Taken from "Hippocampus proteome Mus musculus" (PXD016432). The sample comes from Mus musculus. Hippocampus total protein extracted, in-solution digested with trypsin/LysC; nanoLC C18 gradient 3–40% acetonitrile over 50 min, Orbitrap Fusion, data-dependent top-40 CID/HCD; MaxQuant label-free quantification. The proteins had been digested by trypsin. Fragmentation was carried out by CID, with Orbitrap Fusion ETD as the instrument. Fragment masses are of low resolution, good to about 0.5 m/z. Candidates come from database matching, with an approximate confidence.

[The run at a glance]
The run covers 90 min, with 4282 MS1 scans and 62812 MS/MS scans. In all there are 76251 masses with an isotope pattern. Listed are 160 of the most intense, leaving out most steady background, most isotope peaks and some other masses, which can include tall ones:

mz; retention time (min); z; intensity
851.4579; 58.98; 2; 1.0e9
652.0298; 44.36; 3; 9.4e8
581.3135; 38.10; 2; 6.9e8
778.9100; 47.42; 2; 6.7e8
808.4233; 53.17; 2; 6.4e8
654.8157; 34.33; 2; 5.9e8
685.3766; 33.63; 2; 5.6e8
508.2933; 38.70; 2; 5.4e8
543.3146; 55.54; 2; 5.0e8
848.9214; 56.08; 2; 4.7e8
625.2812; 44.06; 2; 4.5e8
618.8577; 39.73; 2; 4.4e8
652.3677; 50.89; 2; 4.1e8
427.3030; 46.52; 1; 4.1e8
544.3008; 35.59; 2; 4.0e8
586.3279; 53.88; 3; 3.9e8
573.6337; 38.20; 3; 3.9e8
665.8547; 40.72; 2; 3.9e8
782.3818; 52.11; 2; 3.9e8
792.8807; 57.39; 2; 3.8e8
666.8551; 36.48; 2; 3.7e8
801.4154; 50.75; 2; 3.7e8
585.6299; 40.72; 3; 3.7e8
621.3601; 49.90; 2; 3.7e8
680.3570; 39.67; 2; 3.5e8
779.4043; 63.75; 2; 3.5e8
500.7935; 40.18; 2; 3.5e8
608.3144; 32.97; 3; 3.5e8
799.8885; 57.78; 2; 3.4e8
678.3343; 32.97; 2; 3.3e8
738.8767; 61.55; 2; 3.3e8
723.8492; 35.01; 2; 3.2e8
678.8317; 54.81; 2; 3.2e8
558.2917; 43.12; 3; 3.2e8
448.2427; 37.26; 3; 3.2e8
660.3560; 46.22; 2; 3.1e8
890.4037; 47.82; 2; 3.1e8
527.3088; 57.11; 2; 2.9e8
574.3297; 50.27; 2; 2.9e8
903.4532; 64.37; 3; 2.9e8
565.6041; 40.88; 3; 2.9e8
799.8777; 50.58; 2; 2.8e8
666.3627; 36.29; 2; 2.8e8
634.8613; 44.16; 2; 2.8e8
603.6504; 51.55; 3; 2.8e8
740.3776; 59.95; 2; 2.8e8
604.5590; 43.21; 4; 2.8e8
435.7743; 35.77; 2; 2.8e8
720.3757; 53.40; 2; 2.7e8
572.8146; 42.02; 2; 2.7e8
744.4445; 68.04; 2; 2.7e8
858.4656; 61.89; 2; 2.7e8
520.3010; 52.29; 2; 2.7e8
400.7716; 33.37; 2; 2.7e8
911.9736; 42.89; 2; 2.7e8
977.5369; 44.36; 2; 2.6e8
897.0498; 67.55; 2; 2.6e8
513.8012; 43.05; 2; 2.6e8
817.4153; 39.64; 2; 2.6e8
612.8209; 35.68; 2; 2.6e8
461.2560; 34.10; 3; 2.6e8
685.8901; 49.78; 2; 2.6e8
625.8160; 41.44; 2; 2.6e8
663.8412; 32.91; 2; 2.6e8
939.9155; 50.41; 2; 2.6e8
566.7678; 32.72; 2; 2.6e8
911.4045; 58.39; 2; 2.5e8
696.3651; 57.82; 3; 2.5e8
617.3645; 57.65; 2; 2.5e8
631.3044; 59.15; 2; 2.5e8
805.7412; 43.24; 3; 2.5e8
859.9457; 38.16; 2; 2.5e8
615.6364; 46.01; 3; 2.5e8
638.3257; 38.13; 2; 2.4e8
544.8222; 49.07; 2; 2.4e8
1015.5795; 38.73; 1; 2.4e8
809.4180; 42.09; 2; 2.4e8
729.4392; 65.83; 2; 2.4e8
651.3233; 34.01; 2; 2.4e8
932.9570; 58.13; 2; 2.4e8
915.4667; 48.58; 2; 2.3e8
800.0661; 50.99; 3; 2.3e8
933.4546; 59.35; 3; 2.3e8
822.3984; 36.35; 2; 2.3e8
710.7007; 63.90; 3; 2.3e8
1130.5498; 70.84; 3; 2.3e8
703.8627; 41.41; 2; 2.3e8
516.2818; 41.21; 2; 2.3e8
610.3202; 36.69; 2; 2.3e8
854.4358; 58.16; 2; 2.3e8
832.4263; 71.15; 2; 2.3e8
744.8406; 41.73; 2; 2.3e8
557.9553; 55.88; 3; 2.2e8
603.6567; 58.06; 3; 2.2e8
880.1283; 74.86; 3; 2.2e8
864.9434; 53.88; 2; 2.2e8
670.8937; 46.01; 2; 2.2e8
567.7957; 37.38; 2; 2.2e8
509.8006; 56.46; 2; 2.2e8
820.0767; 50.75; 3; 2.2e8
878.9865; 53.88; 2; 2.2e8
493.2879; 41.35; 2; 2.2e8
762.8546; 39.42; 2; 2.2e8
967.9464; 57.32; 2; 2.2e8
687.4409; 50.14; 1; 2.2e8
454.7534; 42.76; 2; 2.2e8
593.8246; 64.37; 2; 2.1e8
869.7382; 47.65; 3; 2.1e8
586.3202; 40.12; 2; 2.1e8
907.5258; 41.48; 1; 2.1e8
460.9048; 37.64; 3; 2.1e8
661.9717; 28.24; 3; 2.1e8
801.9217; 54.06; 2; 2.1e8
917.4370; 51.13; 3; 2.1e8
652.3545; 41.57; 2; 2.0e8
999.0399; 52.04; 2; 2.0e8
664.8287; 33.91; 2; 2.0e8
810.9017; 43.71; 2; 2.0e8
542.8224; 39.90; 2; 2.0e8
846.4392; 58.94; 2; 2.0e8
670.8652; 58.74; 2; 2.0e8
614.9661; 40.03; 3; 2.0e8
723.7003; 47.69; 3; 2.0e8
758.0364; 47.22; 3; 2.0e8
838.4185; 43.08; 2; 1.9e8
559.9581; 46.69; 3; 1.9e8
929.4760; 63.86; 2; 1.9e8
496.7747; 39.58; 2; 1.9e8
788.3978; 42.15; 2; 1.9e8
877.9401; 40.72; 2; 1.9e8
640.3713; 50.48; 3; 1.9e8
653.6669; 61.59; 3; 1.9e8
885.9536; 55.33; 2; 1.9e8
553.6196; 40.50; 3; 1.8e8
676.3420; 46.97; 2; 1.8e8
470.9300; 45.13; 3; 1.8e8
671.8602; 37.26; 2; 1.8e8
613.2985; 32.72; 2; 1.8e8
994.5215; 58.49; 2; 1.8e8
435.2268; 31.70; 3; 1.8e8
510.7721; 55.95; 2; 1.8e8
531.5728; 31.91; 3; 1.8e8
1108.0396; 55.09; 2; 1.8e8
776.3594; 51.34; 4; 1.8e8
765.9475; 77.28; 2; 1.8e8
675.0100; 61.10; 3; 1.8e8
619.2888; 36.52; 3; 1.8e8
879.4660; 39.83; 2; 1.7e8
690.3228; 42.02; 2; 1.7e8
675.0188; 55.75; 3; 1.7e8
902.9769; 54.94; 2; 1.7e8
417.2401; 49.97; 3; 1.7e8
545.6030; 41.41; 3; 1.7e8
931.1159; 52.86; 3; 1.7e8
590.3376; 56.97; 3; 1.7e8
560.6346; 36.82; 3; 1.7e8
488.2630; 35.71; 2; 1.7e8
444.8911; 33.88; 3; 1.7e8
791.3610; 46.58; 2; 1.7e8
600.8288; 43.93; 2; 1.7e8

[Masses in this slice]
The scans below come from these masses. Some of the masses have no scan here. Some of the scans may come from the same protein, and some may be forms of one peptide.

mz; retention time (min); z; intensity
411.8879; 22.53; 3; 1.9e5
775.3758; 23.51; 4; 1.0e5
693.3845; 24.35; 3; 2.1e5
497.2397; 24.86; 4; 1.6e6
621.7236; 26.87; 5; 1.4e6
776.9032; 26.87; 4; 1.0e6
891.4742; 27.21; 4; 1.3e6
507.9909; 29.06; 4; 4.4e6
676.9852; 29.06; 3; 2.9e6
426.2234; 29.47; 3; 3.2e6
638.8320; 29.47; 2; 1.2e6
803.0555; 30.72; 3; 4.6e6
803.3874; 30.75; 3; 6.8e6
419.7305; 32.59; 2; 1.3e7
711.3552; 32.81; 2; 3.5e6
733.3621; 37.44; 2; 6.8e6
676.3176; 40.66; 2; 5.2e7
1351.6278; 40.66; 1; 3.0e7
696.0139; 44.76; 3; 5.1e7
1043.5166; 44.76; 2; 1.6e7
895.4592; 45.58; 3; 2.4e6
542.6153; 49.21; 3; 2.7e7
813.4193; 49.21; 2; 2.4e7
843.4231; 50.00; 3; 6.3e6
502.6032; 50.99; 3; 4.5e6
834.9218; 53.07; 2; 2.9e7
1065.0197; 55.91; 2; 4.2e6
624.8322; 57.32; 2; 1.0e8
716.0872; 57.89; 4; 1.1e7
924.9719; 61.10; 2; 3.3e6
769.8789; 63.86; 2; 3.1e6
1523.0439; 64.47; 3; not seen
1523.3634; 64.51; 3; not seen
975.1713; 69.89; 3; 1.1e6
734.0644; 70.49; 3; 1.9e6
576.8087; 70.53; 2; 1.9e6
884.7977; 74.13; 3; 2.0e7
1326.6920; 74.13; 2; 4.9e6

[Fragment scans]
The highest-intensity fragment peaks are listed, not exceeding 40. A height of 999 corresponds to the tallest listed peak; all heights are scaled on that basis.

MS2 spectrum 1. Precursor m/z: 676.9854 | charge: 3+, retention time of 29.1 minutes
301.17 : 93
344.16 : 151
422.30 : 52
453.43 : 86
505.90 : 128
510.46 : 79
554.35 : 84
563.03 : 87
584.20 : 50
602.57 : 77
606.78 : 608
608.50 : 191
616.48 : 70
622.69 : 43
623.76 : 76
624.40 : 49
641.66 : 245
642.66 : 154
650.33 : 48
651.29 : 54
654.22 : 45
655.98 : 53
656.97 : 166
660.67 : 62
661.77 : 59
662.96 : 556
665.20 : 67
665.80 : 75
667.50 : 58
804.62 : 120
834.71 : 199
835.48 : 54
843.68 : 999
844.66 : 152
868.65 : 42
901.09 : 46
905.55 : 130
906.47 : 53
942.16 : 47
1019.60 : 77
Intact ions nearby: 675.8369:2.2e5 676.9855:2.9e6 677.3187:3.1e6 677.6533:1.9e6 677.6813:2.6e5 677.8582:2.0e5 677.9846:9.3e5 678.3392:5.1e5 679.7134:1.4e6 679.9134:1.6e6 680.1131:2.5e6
Fragment matches: {"422.30": "y3", "608.50": "y5", "905.55": "y8", "453.43": "y8^2+", "1019.60": "y9", "510.46": "y9^2+", "616.48": "y11^2+", "843.68": "y15^2+", "344.16": "b2", "505.90": "b8^2+", "804.62": "b14^2+", "868.65": "b15^2+", "942.16": "b16^2+", "834.71": "y15-H2O^2+", "563.03": "b9^2+ or y15^3+", "906.47": "y8 M+1"}
Matches:
1) (+43.01)-YHPDKNPDNPEAADKFK	high, 85%

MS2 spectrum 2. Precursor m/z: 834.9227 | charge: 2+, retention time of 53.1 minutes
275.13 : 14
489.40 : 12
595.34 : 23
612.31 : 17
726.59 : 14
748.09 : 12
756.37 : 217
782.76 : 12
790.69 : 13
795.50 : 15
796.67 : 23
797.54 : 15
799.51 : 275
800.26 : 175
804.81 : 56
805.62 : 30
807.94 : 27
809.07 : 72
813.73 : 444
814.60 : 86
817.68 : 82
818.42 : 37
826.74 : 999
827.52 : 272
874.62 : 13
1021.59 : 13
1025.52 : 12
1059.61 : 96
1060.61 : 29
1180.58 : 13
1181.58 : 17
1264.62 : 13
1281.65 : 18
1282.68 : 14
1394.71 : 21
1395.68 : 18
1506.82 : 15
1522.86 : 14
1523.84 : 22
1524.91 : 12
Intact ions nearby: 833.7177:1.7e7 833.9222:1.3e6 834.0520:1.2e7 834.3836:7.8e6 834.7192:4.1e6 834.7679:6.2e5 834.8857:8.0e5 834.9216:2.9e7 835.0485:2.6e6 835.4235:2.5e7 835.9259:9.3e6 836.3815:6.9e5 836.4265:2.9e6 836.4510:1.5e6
Fragment matches: {"275.13": "y3", "489.40": "y5", "1180.58": "b10", "1281.65": "b11", "1394.71": "b12", "756.37": "y8-NH3 or y14^2+", "826.74": "p-NH3^2+", "1282.68": "b11 M+1", "1395.68": "b12 M+1"}
Matches:
1) (+43.01)-DREGFFTNGLTLGAK	low, 60%

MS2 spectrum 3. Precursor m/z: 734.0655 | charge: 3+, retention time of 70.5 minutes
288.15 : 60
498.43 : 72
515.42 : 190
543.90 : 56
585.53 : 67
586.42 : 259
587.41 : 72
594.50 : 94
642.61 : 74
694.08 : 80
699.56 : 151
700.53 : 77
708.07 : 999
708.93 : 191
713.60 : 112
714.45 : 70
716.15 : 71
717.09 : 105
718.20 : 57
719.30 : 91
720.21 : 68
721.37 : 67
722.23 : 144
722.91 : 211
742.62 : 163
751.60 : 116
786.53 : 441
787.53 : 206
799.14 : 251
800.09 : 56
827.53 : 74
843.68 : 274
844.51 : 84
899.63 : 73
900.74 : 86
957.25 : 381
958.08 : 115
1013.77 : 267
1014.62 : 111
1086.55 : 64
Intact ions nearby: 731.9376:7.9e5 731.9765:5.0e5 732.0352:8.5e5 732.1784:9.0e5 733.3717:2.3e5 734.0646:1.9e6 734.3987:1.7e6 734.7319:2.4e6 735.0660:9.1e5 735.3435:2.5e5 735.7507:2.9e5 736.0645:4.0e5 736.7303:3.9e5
Fragment matches: {"288.15": "y2", "515.42": "y4", "586.42": "y5", "699.56": "y6", "786.53": "y7", "899.63": "y8", "827.53": "b7", "1086.55": "b9", "543.90": "b9^2+", "594.50": "b10^2+", "708.07": "b12^2+", "751.60": "b13^2+", "843.68": "b15^2+", "900.74": "b16^2+", "957.25": "b17^2+", "642.61": "b11-H2O^2+", "742.62": "b13-H2O^2+", "799.14": "b14-H2O^2+", "1013.77": "y9 or b18^2+", "587.41": "y5 M+1", "700.53": "y6 M+1", "787.53": "y7 M+1"}
Matches:
1) (+43.01)-GIKNELEC(+57.02)VTNISLANIIR	high, 85%

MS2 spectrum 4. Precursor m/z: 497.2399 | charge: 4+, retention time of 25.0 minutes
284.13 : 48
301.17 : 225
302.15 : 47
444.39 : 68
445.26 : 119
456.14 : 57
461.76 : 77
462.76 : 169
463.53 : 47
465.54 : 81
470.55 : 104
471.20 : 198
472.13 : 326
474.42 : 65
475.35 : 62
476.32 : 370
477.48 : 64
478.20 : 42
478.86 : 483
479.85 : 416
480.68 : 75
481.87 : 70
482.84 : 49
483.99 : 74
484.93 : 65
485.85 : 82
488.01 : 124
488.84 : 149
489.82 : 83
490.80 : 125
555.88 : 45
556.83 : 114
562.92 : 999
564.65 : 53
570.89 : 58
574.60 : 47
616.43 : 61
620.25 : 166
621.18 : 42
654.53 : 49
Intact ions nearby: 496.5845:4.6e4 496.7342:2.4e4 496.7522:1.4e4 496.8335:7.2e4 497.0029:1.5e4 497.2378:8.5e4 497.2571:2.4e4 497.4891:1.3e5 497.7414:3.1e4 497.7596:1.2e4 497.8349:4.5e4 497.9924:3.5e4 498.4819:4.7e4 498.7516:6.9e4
Fragment matches: {"616.43": "y11^2+", "562.92": "y15^3+", "301.17": "b2"}
Matches:
1) YHPDKNPDNPEAADKFK	high, 90%

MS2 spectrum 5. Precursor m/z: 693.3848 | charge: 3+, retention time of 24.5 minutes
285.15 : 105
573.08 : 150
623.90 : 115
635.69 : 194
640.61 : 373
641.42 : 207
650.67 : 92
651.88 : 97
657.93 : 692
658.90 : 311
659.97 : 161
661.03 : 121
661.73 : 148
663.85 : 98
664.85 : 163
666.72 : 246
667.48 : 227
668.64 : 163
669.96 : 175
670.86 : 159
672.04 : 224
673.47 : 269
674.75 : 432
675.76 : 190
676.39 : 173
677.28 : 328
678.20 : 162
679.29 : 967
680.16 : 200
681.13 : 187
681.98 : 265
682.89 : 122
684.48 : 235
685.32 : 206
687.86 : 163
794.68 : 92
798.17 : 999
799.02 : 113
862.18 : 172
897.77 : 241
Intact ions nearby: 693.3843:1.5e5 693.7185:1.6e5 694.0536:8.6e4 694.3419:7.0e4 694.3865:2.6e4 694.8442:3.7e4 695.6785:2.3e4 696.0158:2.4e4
Fragment matches: {"798.17": "y15^2+", "862.18": "y16^2+", "897.77": "y17^2+", "285.15": "b2", "794.68": "b14^2+", "573.08": "y11^2+ or b15^3+"}
Matches:
1) (+43.01)-IQAKPKPKPNQNLSEASGK	very low, 35%

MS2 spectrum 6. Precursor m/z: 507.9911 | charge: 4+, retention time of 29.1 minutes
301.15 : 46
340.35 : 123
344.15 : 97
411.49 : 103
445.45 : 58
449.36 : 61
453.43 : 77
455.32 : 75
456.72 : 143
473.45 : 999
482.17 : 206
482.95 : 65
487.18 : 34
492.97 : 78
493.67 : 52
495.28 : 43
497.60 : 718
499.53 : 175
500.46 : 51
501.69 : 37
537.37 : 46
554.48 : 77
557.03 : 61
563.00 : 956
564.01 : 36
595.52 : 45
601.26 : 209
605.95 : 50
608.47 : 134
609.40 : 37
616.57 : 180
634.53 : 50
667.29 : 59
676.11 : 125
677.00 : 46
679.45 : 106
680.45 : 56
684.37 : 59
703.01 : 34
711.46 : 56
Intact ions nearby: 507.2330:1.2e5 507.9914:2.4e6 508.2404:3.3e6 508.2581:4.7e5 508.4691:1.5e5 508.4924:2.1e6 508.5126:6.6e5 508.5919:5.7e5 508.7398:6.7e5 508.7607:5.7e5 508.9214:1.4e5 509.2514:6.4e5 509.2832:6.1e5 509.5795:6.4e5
Fragment matches: {"537.37": "y4", "608.47": "y5", "679.45": "y6", "340.35": "y6^2+", "453.43": "y8^2+", "616.57": "y11^2+", "411.49": "y11^3+", "344.15": "b2", "684.37": "b5", "676.11": "b11^2+", "711.46": "b12^2+", "563.00": "b9^2+ or y15^3+", "609.40": "y5 M+1", "680.45": "y6 M+1"}
Matches:
1) (+43.01)-YHPDKNPDNPEAADKFK	very low, 35%

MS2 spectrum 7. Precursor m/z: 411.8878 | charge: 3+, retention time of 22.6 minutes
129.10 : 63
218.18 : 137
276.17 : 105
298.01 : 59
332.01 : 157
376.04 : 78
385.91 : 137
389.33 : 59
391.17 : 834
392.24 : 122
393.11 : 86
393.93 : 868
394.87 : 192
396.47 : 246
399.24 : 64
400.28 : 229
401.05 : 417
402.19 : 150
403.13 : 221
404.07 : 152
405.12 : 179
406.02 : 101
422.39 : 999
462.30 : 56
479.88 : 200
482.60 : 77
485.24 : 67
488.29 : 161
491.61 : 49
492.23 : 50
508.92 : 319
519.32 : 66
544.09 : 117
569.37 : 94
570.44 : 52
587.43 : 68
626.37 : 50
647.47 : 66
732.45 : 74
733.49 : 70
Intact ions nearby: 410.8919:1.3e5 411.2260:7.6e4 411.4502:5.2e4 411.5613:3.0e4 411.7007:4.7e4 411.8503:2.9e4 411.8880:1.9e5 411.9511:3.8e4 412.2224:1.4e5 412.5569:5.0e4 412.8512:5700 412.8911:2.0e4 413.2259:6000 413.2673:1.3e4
Fragment matches: {"218.18": "y2", "519.32": "y5", "647.47": "y6", "422.39": "y8^2+", "479.88": "y9^2+", "276.17": "b2", "391.17": "b3", "488.29": "b4", "587.43": "b5", "508.92": "b9^2+", "129.10": "y1-H2O", "544.09": "y10^2+ or b10^2+", "392.24": "b3 M+1"}
Matches:
1) FKDPVKDGEAK	very high, 99%

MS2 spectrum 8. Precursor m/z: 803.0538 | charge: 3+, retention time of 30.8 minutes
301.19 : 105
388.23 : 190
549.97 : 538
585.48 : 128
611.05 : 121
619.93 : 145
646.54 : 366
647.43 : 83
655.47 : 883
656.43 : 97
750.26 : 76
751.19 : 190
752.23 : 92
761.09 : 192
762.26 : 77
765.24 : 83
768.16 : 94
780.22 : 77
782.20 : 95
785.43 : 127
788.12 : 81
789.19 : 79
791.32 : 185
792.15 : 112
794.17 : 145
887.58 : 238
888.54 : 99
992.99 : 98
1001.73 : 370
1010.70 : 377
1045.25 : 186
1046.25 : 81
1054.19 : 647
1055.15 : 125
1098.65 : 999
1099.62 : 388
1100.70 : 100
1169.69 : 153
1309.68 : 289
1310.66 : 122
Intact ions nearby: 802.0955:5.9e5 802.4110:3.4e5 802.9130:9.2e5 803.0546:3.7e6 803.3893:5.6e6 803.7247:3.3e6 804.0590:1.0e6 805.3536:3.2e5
Fragment matches: {"301.19": "y3", "388.23": "y4", "887.58": "y9", "1098.65": "y11", "549.97": "y11^2+", "1169.69": "y12", "585.48": "y12^2+", "765.24": "y16^2+", "619.93": "b12^2+", "1309.68": "b13", "655.47": "b13^2+", "761.09": "b15^2+", "1010.70": "b20^2+", "1054.19": "b21^2+", "611.05": "b12-H2O^2+", "646.54": "b13-H2O^2+", "1045.25": "b21-H2O^2+", "1001.73": "y10 or b20-H2O^2+", "888.54": "y9 M+1", "1099.62": "y11 M+1", "1310.66": "b13 M+1"}
Matches:
1) EHANIDAQSGSQAPNPSTTISPGK	high, 90%

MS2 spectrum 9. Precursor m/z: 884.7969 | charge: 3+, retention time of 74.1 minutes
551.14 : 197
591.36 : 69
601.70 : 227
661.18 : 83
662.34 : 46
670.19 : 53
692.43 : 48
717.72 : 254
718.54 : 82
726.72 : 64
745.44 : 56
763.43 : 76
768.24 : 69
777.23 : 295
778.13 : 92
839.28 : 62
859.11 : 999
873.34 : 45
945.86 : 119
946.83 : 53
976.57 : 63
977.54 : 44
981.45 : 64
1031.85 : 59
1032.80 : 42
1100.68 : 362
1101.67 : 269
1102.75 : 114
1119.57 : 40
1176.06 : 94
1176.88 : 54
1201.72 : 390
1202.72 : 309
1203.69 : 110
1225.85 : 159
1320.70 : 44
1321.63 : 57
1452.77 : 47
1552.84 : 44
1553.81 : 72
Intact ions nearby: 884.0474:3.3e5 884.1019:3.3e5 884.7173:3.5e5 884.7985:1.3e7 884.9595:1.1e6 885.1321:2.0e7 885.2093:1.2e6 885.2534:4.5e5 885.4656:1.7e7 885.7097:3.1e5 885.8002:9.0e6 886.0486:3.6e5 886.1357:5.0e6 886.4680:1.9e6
Fragment matches: {"1100.68": "y10", "551.14": "y10^2+", "1201.72": "y11", "601.70": "y11^2+", "839.28": "y15^2+", "945.86": "y18^2+", "1031.85": "y20^2+", "591.36": "b5", "692.43": "b6", "763.43": "b7", "976.57": "b10", "670.19": "b13^2+", "726.72": "b14^2+", "1552.84": "b15", "777.23": "b15^2+", "1176.06": "b22^2+", "745.44": "b7-H2O", "1320.70": "b13-H2O", "1321.63": "b13-NH3", "661.18": "b13-H2O^2+", "717.72": "b14-H2O^2+", "977.54": "b10 M+1", "1101.67": "y10 M+1", "1202.72": "y11 M+1"}
Matches:
1) YVWAATAGGVFQSITPVEIDMIVGK	high, 90%

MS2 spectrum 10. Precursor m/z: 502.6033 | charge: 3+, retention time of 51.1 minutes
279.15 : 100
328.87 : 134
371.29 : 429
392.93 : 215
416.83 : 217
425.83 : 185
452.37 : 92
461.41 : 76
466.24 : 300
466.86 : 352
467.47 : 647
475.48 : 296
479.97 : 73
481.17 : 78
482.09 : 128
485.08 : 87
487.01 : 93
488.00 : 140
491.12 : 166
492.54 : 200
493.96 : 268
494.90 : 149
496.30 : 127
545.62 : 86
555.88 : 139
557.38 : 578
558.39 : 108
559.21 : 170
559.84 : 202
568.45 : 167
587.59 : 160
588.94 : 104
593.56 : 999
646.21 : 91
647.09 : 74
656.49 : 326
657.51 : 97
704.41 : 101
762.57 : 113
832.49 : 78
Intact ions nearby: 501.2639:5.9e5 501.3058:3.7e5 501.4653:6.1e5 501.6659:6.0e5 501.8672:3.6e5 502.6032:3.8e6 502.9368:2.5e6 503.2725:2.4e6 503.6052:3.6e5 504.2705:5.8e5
Fragment matches: {"371.29": "y3", "557.38": "y4", "656.49": "y5", "328.87": "y5^2+", "392.93": "y6^2+", "425.83": "b7^2+", "475.48": "b8^2+", "568.45": "b9^2+", "704.41": "b6-H2O", "832.49": "b7-H2O", "416.83": "b7-H2O^2+", "466.24": "b8-H2O^2+", "558.39": "y4 M+1", "657.51": "y5 M+1"}
Matches:
1) EKFSMVQVWPVR	high, 90%

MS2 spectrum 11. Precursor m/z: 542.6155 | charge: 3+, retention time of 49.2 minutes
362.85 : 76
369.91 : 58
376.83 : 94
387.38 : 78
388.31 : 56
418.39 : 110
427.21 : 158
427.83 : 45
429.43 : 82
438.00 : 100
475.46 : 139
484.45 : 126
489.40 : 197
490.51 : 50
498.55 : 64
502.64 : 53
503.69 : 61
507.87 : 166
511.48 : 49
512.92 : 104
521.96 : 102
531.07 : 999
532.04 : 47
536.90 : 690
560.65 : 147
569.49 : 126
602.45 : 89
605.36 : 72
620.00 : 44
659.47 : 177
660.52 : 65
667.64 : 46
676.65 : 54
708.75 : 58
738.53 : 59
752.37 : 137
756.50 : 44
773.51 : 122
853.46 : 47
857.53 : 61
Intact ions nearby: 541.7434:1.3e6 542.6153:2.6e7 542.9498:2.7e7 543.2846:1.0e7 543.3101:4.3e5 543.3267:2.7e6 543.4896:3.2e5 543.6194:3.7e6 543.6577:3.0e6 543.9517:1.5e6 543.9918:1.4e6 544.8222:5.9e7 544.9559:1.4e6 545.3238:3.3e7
Fragment matches: {"489.40": "y5", "602.45": "y6", "659.47": "y7", "773.51": "y8", "387.38": "y8^2+", "438.00": "y9^2+", "511.48": "y10^2+", "605.36": "b5", "752.37": "b6", "376.83": "b6^2+", "853.46": "b7", "427.21": "b7^2+", "484.45": "b8^2+", "512.92": "b9^2+", "569.49": "b10^2+", "620.00": "b11^2+", "857.53": "y9-NH3", "418.39": "b7-H2O^2+", "475.46": "b8-H2O^2+", "536.90": "p-H2O^3+", "490.51": "y5 M+1", "660.52": "y7 M+1"}
Matches:
1) DREGFFTNGLTLGAK	very high, 99%

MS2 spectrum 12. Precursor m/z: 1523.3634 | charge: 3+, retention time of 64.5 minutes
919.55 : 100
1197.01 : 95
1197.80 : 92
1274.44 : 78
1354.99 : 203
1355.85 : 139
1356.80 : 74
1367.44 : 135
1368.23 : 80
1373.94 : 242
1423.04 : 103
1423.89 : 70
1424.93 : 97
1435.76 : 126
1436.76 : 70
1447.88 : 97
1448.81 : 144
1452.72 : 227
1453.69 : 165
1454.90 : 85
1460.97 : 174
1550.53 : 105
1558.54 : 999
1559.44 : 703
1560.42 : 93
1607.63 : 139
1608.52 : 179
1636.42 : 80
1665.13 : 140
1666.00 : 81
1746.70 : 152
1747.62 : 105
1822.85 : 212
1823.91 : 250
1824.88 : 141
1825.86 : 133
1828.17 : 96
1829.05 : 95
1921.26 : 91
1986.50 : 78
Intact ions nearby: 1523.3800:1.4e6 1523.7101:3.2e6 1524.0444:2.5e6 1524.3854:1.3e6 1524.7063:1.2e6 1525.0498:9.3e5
Fragment matches: {"919.55": "y7", "1274.44": "y20^2+", "1460.97": "y24^2+", "1558.54": "y26^2+", "1608.52": "y27^2+", "1665.13": "y28^2+", "1746.70": "y29^2+", "1828.17": "y30^2+", "1452.72": "b12", "1435.76": "b12-NH3", "1367.44": "y34^3+ or y22^2+", "1921.26": "y32^2+ or b33-H2O^2+", "1436.76": "b12-NH3 M+1", "1453.69": "b12 M+1"}
Matches:
1) LLNQEEGEYYNVPVADADN(+0.98)C(+57.02)SLLQKFEAC(+57.02)NYPLELYER	very low, 25%
2) LLNQEEGEYYN(+0.98)VPVADADNC(+57.02)SLLQKFEAC(+57.02)NYPLELYER	very low, 20%
3) LLNQEEGEYYNVPVADADNC(+57.02)SLLQ(+0.98)KFEAC(+57.02)NYPLELYER	very low, 15%
4) LLNQEEGEYYNVPVADADNC(+57.02)SLLQKFEAC(+57.02)N(+0.98)YPLELYER	very low, 15%
Same sequence; the site is what is uncertain.

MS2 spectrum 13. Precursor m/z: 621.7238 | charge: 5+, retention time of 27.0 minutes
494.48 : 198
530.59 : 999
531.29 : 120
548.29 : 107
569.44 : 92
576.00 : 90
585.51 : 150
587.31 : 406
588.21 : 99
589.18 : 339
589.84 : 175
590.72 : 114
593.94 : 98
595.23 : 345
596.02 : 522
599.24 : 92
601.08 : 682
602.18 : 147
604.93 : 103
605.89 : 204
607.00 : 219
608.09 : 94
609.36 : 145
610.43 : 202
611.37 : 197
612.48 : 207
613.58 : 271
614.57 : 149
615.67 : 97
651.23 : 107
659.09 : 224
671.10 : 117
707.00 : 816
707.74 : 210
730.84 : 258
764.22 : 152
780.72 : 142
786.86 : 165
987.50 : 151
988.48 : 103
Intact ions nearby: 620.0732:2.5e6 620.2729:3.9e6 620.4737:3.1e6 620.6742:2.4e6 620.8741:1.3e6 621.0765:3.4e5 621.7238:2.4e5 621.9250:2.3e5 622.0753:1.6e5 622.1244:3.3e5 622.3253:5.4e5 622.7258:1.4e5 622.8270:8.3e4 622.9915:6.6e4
Fragment matches: {"587.31": "y11^2+", "589.18": "y17^3+", "707.00": "y20^3+", "987.50": "b9", "494.48": "b9^2+", "607.00": "b11^2+", "988.48": "b9 M+1"}
Matches:
1) KQELDSSQAPQQPGKPPDPGRPPQHGLSK	high, 90%

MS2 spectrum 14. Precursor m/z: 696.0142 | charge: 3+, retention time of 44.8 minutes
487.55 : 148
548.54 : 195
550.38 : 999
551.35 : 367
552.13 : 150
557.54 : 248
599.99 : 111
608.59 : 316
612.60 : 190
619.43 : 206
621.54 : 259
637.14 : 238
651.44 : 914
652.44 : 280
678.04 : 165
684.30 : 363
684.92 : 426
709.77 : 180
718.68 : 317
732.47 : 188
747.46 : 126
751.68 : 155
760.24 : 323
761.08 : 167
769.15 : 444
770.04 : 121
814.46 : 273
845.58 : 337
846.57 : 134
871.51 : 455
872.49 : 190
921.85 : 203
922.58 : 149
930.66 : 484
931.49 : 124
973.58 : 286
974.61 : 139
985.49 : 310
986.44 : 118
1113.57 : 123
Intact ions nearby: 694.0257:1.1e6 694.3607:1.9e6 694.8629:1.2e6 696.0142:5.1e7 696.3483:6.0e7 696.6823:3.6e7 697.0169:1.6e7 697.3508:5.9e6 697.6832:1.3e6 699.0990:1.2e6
Fragment matches: {"550.38": "y4", "651.44": "y5", "814.46": "y6", "871.51": "y7", "985.49": "y8", "1113.57": "y9", "557.54": "y9^2+", "621.54": "y10^2+", "678.04": "y11^2+", "751.68": "y12^2+", "930.66": "y15^2+", "732.47": "b6", "845.58": "b7", "973.58": "b8", "487.55": "b8^2+", "608.59": "b10^2+", "637.14": "b11^2+", "718.68": "b12^2+", "769.15": "b13^2+", "652.44": "y5 M+1", "846.57": "b7 M+1", "872.49": "y7 M+1", "974.61": "b8 M+1", "986.44": "y8 M+1"}
Matches:
1) LIKDDFLQQNGYTPYDR	very high, 99%

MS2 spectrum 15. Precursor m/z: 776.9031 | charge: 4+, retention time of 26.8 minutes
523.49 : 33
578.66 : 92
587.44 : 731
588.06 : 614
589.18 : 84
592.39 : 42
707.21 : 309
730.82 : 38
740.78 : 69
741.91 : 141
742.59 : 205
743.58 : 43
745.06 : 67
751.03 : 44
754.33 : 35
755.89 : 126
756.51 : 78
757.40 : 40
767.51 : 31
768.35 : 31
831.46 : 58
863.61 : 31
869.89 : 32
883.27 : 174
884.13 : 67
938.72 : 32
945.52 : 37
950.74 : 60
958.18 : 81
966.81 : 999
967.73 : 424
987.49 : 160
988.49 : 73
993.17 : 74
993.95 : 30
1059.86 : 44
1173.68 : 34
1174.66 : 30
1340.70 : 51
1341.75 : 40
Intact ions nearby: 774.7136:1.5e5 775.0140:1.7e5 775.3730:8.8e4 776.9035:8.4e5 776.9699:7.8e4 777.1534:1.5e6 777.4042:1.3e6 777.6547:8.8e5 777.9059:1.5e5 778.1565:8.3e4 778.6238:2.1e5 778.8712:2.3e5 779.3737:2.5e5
Fragment matches: {"863.61": "y8", "1173.68": "y11", "587.44": "y11^2+", "741.91": "y14^2+", "883.27": "y17^2+", "1059.86": "y20^2+", "987.49": "b9", "1340.70": "b12", "966.81": "b18^2+", "958.18": "b27^3+ or b18-NH3^2+", "988.49": "b9 M+1", "1174.66": "y11 M+1", "1341.75": "b12 M+1"}
Matches:
1) KQELDSSQAPQQPGKPPDPGRPPQHGLSK	high, 90%

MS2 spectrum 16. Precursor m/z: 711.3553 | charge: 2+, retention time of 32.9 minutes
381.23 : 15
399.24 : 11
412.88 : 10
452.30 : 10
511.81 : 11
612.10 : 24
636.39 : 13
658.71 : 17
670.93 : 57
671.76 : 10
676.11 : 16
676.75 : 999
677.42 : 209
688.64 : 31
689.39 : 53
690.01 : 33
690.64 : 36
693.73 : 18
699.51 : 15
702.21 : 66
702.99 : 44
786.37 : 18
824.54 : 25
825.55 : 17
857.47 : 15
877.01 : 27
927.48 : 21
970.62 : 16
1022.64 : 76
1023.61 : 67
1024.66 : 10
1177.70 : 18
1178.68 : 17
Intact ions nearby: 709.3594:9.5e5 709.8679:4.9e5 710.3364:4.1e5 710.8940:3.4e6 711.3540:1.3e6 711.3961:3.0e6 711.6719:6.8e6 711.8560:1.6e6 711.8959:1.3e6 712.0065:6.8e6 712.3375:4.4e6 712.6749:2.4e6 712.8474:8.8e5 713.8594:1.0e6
Fragment matches: no ion series assigned
Matches:
1) (+43.01)-HSAILASPNPDEK	very low, 35%

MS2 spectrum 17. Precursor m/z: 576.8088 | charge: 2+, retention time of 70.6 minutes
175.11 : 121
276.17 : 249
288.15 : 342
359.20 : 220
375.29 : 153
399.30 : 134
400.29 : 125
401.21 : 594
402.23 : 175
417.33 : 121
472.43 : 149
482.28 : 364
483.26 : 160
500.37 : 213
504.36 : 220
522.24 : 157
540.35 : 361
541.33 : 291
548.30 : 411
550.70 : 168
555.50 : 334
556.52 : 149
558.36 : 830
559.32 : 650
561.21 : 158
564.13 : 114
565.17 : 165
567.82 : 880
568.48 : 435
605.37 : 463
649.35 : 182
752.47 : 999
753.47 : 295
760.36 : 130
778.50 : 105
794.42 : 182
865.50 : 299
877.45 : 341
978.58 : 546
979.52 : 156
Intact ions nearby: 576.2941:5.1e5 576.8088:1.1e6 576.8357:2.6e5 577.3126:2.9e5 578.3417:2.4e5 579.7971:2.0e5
Fragment matches: {"276.17": "y2", "375.29": "y3", "504.36": "y4", "605.37": "y5", "752.47": "y6", "865.50": "y7", "978.58": "y8", "288.15": "b2", "401.21": "b3", "548.30": "b4", "649.35": "b5", "778.50": "b6", "877.45": "b7", "760.36": "b6-H2O", "175.11": "y1 or b1", "567.82": "p-H2O^2+", "402.23": "b3 M+1", "753.47": "y6 M+1", "979.52": "y8 M+1"}
Matches:
1) (+43.01)-MLLFTEVTR	high, 90%

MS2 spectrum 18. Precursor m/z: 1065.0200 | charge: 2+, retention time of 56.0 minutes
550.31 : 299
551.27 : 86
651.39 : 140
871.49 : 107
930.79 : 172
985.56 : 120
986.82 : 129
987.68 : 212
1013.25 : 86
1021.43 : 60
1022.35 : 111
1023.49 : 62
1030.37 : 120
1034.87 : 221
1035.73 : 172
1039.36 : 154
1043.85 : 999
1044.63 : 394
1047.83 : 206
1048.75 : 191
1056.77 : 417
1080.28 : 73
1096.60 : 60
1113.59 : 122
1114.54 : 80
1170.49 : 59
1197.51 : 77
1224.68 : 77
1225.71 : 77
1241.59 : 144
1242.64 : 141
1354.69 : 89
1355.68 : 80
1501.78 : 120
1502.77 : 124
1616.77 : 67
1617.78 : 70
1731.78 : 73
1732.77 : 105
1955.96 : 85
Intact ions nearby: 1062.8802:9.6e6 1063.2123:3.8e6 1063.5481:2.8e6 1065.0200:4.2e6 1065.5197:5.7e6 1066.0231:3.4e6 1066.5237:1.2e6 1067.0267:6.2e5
Compared with scan 14, the neutral mass is about 43.00 Da heavier. The peaks in common include that scan's y4, y5, y8, y9 and y15^2+.
Fragment matches: {"550.31": "y4", "651.39": "y5", "985.56": "y8", "1113.59": "y9", "1241.59": "y10", "1354.69": "y11", "1501.78": "y12", "1616.77": "y13", "1731.78": "y14", "930.79": "y15^2+", "1096.60": "y9-NH3", "1224.68": "y10-NH3", "1955.96": "y16-NH3", "871.49": "y7 or b7-NH3", "551.27": "y4 M+1", "1114.54": "y9 M+1", "1242.64": "y10 M+1", "1355.68": "y11 M+1", "1502.77": "y12 M+1", "1617.78": "y13 M+1"}
Matches:
1) (+43.01)-LIKDDFLQQNGYTPYDR	high, 90%

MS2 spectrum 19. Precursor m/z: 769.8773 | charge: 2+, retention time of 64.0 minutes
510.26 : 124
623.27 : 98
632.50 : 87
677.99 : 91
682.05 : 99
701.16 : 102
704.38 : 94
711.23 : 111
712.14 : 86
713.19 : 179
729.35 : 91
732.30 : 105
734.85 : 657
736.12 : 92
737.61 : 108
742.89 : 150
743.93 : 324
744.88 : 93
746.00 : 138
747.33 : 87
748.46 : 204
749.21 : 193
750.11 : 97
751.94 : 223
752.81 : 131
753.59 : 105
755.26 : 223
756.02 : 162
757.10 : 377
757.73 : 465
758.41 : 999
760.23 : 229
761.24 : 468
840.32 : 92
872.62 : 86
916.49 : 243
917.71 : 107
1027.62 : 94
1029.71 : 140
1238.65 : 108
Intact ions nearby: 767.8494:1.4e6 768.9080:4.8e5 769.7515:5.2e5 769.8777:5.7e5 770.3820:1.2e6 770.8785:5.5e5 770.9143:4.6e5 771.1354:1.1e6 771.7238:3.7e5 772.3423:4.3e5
Fragment matches: no ion series assigned
Matches: no reliable match

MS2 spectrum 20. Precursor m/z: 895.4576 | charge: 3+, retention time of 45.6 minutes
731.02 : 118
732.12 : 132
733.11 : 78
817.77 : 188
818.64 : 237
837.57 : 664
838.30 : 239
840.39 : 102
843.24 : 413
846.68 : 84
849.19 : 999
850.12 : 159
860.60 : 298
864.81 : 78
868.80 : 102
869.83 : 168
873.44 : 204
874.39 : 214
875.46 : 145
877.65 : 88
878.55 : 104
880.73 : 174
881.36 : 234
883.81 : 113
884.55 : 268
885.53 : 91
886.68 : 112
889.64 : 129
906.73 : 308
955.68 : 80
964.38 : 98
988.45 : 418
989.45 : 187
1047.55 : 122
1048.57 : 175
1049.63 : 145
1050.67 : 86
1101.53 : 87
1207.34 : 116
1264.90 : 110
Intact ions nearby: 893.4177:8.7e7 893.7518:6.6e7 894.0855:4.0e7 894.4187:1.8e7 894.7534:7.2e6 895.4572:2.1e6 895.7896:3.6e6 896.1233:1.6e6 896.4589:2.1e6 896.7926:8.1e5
Fragment matches: {"884.55": "y9", "849.19": "y16^2+", "906.73": "y17^2+", "964.38": "y18^2+", "1264.90": "y23^2+", "873.44": "b7", "988.45": "b8", "1101.53": "b9", "731.02": "b12^2+", "1207.34": "b22^2+", "837.57": "b23^3+", "889.64": "p-H2O^3+", "885.53": "y9 M+1", "989.45": "b8 M+1"}
Matches:
1) RAWNTEDDLPVYLARPGSAAQTPR	high, 90%

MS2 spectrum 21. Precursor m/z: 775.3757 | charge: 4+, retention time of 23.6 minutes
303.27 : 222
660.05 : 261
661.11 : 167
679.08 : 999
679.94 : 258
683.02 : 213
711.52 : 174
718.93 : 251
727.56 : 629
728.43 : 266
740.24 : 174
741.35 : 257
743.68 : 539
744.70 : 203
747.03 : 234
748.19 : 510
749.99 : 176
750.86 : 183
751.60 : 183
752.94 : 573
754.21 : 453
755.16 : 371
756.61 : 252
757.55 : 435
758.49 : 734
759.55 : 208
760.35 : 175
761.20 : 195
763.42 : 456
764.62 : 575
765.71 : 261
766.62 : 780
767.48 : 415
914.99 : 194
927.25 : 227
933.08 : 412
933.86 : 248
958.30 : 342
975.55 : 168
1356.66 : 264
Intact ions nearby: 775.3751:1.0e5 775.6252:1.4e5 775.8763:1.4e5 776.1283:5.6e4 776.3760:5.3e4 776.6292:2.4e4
Fragment matches: {"754.21": "y13^2+", "927.25": "y17^2+", "975.55": "y18^2+", "761.20": "b16^2+"}
Matches:
1) NSGSSSSLNTTLPSTSAWSSIRASNYNVPL	low, 55%

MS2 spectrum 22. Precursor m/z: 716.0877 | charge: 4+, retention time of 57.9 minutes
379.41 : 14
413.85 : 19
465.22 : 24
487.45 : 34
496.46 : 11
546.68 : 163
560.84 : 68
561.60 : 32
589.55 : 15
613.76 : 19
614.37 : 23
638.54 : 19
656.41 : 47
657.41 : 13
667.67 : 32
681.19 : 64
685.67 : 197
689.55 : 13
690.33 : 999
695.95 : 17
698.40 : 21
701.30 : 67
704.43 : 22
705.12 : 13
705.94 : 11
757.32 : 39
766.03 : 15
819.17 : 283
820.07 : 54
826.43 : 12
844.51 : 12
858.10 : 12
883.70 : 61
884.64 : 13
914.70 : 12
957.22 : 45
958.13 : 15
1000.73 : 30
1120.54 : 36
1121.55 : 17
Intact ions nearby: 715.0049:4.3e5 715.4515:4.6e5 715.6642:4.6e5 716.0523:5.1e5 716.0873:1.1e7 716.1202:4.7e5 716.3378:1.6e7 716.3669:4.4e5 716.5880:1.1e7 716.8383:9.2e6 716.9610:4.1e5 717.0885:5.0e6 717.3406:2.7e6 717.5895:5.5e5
Fragment matches: {"819.17": "y6", "656.41": "b6", "757.32": "b7", "1120.54": "b10", "614.37": "y4-NH3", "657.41": "b6 M+1", "820.07": "y6 M+1", "1121.55": "b10 M+1"}
Matches:
1) IC(+57.02)DPGLTSFEPEALGNLVEGMDFH(+57.02)R	very low, 20%
2) IC(+57.02)DPGLTSFEPEALGNLVEGM(+57.02)DFHR	very low, 10%
Same sequence; the site is what is uncertain.

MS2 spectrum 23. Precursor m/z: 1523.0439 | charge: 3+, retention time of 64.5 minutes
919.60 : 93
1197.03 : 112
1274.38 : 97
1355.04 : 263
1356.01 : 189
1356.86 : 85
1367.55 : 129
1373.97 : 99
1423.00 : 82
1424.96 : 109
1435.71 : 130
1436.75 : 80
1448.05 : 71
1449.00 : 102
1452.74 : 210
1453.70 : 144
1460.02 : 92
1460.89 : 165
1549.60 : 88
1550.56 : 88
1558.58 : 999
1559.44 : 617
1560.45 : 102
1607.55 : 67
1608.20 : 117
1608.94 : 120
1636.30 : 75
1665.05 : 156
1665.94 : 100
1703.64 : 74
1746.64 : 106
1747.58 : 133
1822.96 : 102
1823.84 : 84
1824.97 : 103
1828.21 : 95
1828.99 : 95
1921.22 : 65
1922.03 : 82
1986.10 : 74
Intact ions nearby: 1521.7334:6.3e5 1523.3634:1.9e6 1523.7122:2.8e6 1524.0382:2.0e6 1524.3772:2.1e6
Fragment matches: {"919.60": "y7", "1703.64": "y13", "1274.38": "y20^2+", "1424.96": "y23^2+", "1460.02": "y24^2+", "1558.58": "y26^2+", "1608.20": "y27^2+", "1665.05": "y28^2+", "1746.64": "y29^2+", "1828.21": "y30^2+", "1448.05": "y36^3+", "1452.74": "b12", "1549.60": "b13", "1824.97": "b31^2+", "1435.71": "b12-NH3", "1436.75": "b12-NH3 M+1", "1453.70": "b12 M+1", "1550.56": "b13 M+1"}
Matches:
1) LLNQEEGEYYNVPVADADNC(+57.02)SLLQKFEAC(+57.02)NYPLELYER	high, 90%

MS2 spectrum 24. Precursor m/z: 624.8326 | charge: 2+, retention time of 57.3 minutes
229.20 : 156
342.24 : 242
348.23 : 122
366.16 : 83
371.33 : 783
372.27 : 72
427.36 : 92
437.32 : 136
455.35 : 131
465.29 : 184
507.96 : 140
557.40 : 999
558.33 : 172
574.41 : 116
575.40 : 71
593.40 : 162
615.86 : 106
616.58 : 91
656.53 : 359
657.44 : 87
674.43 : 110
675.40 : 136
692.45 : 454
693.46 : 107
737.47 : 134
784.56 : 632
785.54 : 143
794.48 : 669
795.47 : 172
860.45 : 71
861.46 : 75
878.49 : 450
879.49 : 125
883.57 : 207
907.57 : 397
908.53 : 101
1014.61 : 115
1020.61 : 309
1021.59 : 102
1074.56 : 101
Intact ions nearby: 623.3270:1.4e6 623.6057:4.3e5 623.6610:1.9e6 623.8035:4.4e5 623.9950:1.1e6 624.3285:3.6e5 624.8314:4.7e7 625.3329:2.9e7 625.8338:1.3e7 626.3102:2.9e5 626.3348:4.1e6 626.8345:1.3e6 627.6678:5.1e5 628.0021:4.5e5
Against scan 10, this peptide measures about 257.14 Da lighter. Shared peaks include that scan's y3, y4 and y5.
Fragment matches: {"371.33": "y3", "557.40": "y4", "656.53": "y5", "784.56": "y6", "883.57": "y7", "1014.61": "y8", "507.96": "y8^2+", "366.16": "b3", "465.29": "b4", "593.40": "b5", "692.45": "b6", "878.49": "b7", "1074.56": "b9", "348.23": "b3-H2O", "674.43": "b6-H2O", "675.40": "b6-NH3", "860.45": "b7-H2O", "861.46": "b7-NH3", "437.32": "a4", "615.86": "p-H2O^2+", "372.27": "y3 M+1", "558.33": "y4 M+1", "657.44": "y5 M+1", "693.46": "b6 M+1", "785.54": "y6 M+1", "879.49": "b7 M+1"}
Matches:
1) FSMVQVWPVR	very high, 99%

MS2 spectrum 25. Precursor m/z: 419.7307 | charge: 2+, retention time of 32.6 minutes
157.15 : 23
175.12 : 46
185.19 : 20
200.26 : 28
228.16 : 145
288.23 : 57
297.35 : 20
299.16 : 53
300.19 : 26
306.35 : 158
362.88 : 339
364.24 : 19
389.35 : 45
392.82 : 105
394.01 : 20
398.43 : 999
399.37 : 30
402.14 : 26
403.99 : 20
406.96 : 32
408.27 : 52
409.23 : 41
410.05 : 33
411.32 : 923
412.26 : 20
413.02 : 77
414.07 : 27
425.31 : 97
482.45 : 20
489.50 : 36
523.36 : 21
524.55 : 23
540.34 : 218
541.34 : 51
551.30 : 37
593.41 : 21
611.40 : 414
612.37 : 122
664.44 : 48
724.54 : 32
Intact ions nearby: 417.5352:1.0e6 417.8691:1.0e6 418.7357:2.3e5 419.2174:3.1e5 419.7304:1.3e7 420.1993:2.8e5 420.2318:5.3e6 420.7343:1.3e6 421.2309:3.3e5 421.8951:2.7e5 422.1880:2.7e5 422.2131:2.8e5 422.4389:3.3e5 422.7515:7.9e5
Fragment matches: {"175.12": "y1", "288.23": "y2", "425.31": "y3", "540.34": "y4", "611.40": "y5", "306.35": "y5^2+", "724.54": "y6", "362.88": "y6^2+", "228.16": "b2", "299.16": "b3", "551.30": "b5", "664.44": "b6", "157.15": "y1-H2O", "408.27": "y3-NH3", "593.41": "y5-H2O", "200.26": "a2", "541.34": "y4 M+1", "612.37": "y5 M+1"}
Matches:
1) (+43.01)-AIADHIR	high, 85%

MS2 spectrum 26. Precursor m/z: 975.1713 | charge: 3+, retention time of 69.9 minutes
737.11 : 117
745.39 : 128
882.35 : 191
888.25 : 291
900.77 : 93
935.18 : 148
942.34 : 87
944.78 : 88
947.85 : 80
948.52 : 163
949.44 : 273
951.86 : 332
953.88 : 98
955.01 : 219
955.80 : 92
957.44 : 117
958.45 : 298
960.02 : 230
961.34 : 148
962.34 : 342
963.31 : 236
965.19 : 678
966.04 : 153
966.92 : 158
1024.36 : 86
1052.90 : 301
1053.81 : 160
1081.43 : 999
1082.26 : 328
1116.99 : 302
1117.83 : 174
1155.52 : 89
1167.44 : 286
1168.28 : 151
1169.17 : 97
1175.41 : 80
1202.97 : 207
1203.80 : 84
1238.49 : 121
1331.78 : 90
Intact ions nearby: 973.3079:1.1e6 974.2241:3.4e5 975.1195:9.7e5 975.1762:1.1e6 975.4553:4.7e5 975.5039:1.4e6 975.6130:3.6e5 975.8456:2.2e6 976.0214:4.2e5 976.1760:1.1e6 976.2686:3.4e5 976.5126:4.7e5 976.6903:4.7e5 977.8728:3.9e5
Against scan 9, the neutral mass is about 271.12 Da heavier. Shifted by that mass, divided by the ion's charge: scan 9's y11^2+ to 737.11 (y13^2+ here), y18^2+ to 1081.43 (y20^2+ here), y20^2+ to 1167.44 (y22^2+ here).
Fragment matches: {"737.11": "y13^2+", "1024.36": "y18^2+", "1052.90": "y19^2+", "1081.43": "y20^2+", "1116.99": "y21^2+", "1167.44": "y22^2+", "1202.97": "y23^2+", "1238.49": "y24^2+", "745.39": "b7-H2O", "958.45": "b10-H2O", "948.52": "a10", "1175.41": "y10 or b22^2+"}
Matches:
1) YVWAATAGGVFQSITPVEIDMIVGKDR	high, 90%

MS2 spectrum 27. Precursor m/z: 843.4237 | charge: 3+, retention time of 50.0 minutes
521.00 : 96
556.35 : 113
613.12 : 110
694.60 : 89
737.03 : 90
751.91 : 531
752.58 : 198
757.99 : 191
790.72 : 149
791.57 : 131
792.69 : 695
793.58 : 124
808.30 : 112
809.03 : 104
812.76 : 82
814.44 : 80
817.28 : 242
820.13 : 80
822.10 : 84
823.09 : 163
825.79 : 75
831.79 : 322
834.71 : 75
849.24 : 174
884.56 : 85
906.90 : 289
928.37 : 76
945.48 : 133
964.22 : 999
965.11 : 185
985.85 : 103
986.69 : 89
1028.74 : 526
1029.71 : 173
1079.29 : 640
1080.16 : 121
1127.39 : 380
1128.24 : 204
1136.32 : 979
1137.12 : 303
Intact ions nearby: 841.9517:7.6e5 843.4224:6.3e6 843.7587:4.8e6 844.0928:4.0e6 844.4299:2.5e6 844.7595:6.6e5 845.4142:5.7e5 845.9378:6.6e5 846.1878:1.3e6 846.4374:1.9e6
Relative to scan 20, the neutral mass is about 156.10 Da lighter. The peaks in common include that scan's y9, y16^2+, y17^2+ and y18^2+. Moved by the same mass: scan 20's b9 to 945.48 (b8 here).
Fragment matches: {"884.56": "y9", "521.00": "y10^2+", "556.35": "y11^2+", "613.12": "y12^2+", "694.60": "y13^2+", "792.69": "y15^2+", "849.24": "y16^2+", "906.90": "y17^2+", "964.22": "y18^2+", "1028.74": "y19^2+", "1079.29": "y20^2+", "1136.32": "y21^2+", "757.99": "y21^3+", "945.48": "b8", "823.09": "b14^2+", "928.37": "b8-NH3"}
Matches:
1) AWNTEDDLPVYLARPGSAAQTPR	very high, 99%

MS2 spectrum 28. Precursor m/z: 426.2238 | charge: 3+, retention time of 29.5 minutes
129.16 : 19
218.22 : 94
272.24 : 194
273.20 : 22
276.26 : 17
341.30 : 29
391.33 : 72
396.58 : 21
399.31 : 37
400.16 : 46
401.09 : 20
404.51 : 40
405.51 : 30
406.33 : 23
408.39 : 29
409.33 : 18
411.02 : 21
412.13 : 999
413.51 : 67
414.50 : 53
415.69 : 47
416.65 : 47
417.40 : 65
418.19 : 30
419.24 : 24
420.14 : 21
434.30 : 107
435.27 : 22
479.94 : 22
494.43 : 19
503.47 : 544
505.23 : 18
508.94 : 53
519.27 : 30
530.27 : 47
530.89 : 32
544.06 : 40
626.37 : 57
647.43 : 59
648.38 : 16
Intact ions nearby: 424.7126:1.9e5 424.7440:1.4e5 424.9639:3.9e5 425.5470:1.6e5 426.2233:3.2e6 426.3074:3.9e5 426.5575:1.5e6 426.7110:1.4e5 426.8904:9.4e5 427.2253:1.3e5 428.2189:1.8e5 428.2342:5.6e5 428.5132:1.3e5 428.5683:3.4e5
Against scan 7, this peptide measures about 43.01 Da heavier. The peaks in common include that scan's y2, y5, y6 and y9^2+. Moved by the same mass: scan 7's b3 to 434.30.
Fragment matches: {"218.22": "y2", "519.27": "y5", "647.43": "y6", "479.94": "y9^2+", "544.06": "y10^2+", "434.30": "b3", "435.27": "b3 M+1", "648.38": "y6 M+1"}
Matches:
1) (+43.01)-FKDPVKDGEAK	high, 85%

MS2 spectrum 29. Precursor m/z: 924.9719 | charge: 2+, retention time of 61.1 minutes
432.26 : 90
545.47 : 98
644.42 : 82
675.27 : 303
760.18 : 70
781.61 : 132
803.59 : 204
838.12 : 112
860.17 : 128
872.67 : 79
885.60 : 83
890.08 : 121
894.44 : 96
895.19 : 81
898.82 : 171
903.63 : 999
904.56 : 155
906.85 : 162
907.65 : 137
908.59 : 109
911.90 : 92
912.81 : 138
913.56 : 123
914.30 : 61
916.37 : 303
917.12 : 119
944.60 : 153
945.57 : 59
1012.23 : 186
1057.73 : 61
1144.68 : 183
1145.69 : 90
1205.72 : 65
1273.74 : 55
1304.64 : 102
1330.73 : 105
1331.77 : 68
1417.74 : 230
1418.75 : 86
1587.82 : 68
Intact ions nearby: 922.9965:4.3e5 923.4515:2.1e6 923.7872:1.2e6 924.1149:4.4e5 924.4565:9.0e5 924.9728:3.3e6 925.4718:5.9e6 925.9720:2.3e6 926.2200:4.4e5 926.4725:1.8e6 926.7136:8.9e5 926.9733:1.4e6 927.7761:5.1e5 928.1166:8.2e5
Fragment matches: {"545.47": "y5", "644.42": "y6", "781.61": "y7", "944.60": "y8", "1057.73": "y9", "1144.68": "y10", "1273.74": "y11", "1330.73": "y12", "760.18": "y14^2+", "803.59": "y15^2+", "860.17": "y16^2+", "1205.72": "b11", "1304.64": "b12", "432.26": "b4 or y4", "1417.74": "y13 or b13", "916.37": "p-H2O^2+", "945.57": "y8 M+1", "1145.69": "y10 M+1", "1331.77": "y12 M+1"}
Matches:
1) (+43.01)-SLSTSGESLYHVLGLDK	high, 85%

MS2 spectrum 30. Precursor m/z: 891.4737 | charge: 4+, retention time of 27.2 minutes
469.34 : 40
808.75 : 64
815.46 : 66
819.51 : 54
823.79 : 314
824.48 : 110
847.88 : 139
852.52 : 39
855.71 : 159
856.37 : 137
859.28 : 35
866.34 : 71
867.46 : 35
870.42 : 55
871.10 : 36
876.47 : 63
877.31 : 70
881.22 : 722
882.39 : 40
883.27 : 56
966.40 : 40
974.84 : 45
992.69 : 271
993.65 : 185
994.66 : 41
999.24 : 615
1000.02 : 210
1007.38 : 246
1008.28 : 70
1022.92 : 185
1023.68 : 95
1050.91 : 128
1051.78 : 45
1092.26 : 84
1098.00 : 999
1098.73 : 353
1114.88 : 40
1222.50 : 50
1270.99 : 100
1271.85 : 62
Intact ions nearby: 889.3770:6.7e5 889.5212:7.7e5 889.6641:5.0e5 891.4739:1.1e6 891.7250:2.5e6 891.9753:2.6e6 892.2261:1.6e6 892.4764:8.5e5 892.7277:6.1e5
Fragment matches: no ion series assigned
Matches: unassigned

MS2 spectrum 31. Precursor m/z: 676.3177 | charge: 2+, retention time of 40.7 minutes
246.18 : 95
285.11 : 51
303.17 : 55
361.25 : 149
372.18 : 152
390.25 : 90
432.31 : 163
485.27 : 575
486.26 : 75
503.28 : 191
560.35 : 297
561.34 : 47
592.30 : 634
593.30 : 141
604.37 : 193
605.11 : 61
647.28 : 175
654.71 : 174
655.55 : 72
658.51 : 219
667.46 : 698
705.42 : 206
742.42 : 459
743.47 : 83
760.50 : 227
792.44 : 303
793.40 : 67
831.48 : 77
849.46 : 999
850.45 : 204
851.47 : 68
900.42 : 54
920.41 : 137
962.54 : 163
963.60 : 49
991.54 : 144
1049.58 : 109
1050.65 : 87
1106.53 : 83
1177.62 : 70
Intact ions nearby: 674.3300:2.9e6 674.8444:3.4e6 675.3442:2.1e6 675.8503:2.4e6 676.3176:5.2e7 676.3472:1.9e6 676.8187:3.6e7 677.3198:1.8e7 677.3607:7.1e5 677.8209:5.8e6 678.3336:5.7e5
Fragment matches: {"246.18": "y2", "361.25": "y3", "432.31": "y4", "592.30": "y5", "705.42": "y6", "792.44": "y7", "849.46": "y8", "962.54": "y9", "1049.58": "y10", "604.37": "y12^2+", "303.17": "b3", "390.25": "b4", "503.28": "b5", "560.35": "b6", "647.28": "b7", "760.50": "b8", "920.41": "b9", "991.54": "b10", "1106.53": "b11", "1177.62": "b12", "831.48": "y8-H2O", "285.11": "b3-H2O", "372.18": "b4-H2O", "485.27": "b5-H2O", "742.42": "b8-H2O", "667.46": "p-H2O^2+", "561.34": "b6 M+1", "593.30": "y5 M+1", "743.47": "b8-H2O M+1", "793.40": "y7 M+1", "850.45": "y8 M+1", "1050.65": "y10 M+1"}
Matches:
1) (+43.01)-TSASIGSLC(+57.02)ADAR	high, 90%

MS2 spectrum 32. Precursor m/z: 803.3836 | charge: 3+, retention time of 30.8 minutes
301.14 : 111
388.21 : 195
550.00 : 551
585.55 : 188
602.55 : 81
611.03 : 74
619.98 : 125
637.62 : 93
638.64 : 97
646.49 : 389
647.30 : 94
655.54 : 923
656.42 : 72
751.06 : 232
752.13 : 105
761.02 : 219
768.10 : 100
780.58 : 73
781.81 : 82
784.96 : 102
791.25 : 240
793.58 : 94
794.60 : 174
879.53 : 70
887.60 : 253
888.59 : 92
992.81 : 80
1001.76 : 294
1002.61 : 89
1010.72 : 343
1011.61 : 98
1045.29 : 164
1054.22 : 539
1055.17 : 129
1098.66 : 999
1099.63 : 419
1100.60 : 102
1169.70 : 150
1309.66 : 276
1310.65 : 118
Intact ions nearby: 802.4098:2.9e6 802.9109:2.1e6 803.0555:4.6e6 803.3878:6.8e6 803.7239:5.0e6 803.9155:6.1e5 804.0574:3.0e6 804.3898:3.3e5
Fragment matches: {"301.14": "y3", "388.21": "y4", "602.55": "y6", "887.60": "y9", "879.53": "b8", "619.98": "b12^2+", "1309.66": "b13", "655.54": "b13^2+", "1010.72": "b20^2+", "1054.22": "b21^2+", "611.03": "b12-H2O^2+", "646.49": "b13-H2O^2+", "888.59": "y9 M+1", "1310.65": "b13 M+1"}
Matches:
1) EHANIDAQSGSQAPN(+0.98)PSTTISPGK	very low, 30%
2) EHAN(+0.98)IDAQSGSQAPNPSTTISPGK	very low, 15%
3) EHANIDAQSGSQ(+0.98)APNPSTTISPGK	very low, 15%
4) EHANIDAQ(+0.98)SGSQAPNPSTTISPGK	very low, 10%
Same sequence; the site is what is uncertain.

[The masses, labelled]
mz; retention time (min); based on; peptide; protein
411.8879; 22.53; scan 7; FKDPVKDGEAK; Atp6v1a
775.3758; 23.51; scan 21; NSGSSSSLNTTLPSTSAWSSIRASNYNVPL (uncertain); Tnrc6a, if the peptide is right
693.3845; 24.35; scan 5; (+43.01)-IQAKPKPKPNQNLSEASGK (only a guess); Synpo, if the peptide is right
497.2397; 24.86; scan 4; YHPDKNPDNPEAADKFK; Dnajc5
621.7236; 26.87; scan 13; KQELDSSQAPQQPGKPPDPGRPPQHGLSK; Pclo
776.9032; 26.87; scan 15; KQELDSSQAPQQPGKPPDPGRPPQHGLSK; Pclo
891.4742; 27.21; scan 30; unlabelled; -
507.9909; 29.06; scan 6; (+43.01)-YHPDKNPDNPEAADKFK (only a guess); Dnajc5, if the peptide is right
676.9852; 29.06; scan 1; (+43.01)-YHPDKNPDNPEAADKFK; Dnajc5
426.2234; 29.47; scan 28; (+43.01)-FKDPVKDGEAK; Atp6v1a
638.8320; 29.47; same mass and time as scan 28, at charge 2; (+43.01)-FKDPVKDGEAK; Atp6v1a
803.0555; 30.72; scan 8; EHANIDAQSGSQAPNPSTTISPGK; Sirt2
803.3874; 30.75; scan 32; EHANIDAQSGSQAPN(+0.98)PSTTISPGK (only a guess); Sirt2, if the peptide is right
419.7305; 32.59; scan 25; (+43.01)-AIADHIR; Mdh1
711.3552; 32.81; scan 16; (+43.01)-HSAILASPNPDEK (only a guess); Stx1a, if the peptide is right
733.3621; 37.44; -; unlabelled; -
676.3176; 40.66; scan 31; (+43.01)-TSASIGSLC(+57.02)ADAR; Plp1
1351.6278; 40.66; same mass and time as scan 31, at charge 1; (+43.01)-TSASIGSLC(+57.02)ADAR; Plp1
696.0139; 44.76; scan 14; LIKDDFLQQNGYTPYDR; Atp6v1a
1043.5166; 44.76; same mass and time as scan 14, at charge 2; LIKDDFLQQNGYTPYDR; Atp6v1a
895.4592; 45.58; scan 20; RAWNTEDDLPVYLARPGSAAQTPR; Crmp1
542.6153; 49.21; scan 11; DREGFFTNGLTLGAK; Pfn2
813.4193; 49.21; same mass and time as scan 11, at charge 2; DREGFFTNGLTLGAK; Pfn2
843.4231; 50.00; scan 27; AWNTEDDLPVYLARPGSAAQTPR; Crmp1
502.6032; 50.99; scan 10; EKFSMVQVWPVR; Atp6v1a
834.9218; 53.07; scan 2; (+43.01)-DREGFFTNGLTLGAK (uncertain); Pfn2, if the peptide is right
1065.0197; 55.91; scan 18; (+43.01)-LIKDDFLQQNGYTPYDR; Atp6v1a
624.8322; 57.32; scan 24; FSMVQVWPVR; Atp6v1a
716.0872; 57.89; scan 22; IC(+57.02)DPGLTSFEPEALGNLVEGMDFH(+57.02)R (only a guess); Camk2b, if the peptide is right
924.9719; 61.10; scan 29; (+43.01)-SLSTSGESLYHVLGLDK; Dnajc5
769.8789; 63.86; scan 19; unlabelled; -
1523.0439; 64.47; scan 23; LLNQEEGEYYNVPVADADNC(+57.02)SLLQKFEAC(+57.02)NYPLELYER; Prkcg
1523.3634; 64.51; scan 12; LLNQEEGEYYNVPVADADN(+0.98)C(+57.02)SLLQKFEAC(+57.02)NYPLELYER (only a guess); Prkcg, if the peptide is right
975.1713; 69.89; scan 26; YVWAATAGGVFQSITPVEIDMIVGKDR; Pfn2
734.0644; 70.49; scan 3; (+43.01)-GIKNELEC(+57.02)VTNISLANIIR; Wasf1
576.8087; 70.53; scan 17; (+43.01)-MLLFTEVTR; Gdi2
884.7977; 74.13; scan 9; YVWAATAGGVFQSITPVEIDMIVGK; Pfn2
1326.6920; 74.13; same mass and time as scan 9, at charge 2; YVWAATAGGVFQSITPVEIDMIVGK; Pfn2

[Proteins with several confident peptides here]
- Scans 1, 4 and 29: 2 peptides of DnaJ homolog subfamily C member 5 (Dnajc5, P60904). These scans cover residues 8-24 and 42-58 of its 198 residues. Scan 6 may belong here too.
- Scans 7, 10, 14, 18, 24 and 28: 4 peptides of V-type proton ATPase catalytic subunit A (Atp6v1a, P50516). These scans cover residues 201-212, 514-530 and 586-596 of its 617 residues.
- Scans 9, 11 and 26: 3 peptides of Profilin-2 (Pfn2, Q9JJV2). These scans cover residues 30-69 of its 140 residues. Scan 2 may belong here too.
- Scans 20 and 27: 2 peptides of Dihydropyrimidinase-related protein 1 (Crmp1, Q6P1J1). These scans cover residues 6-29 of its 686 residues.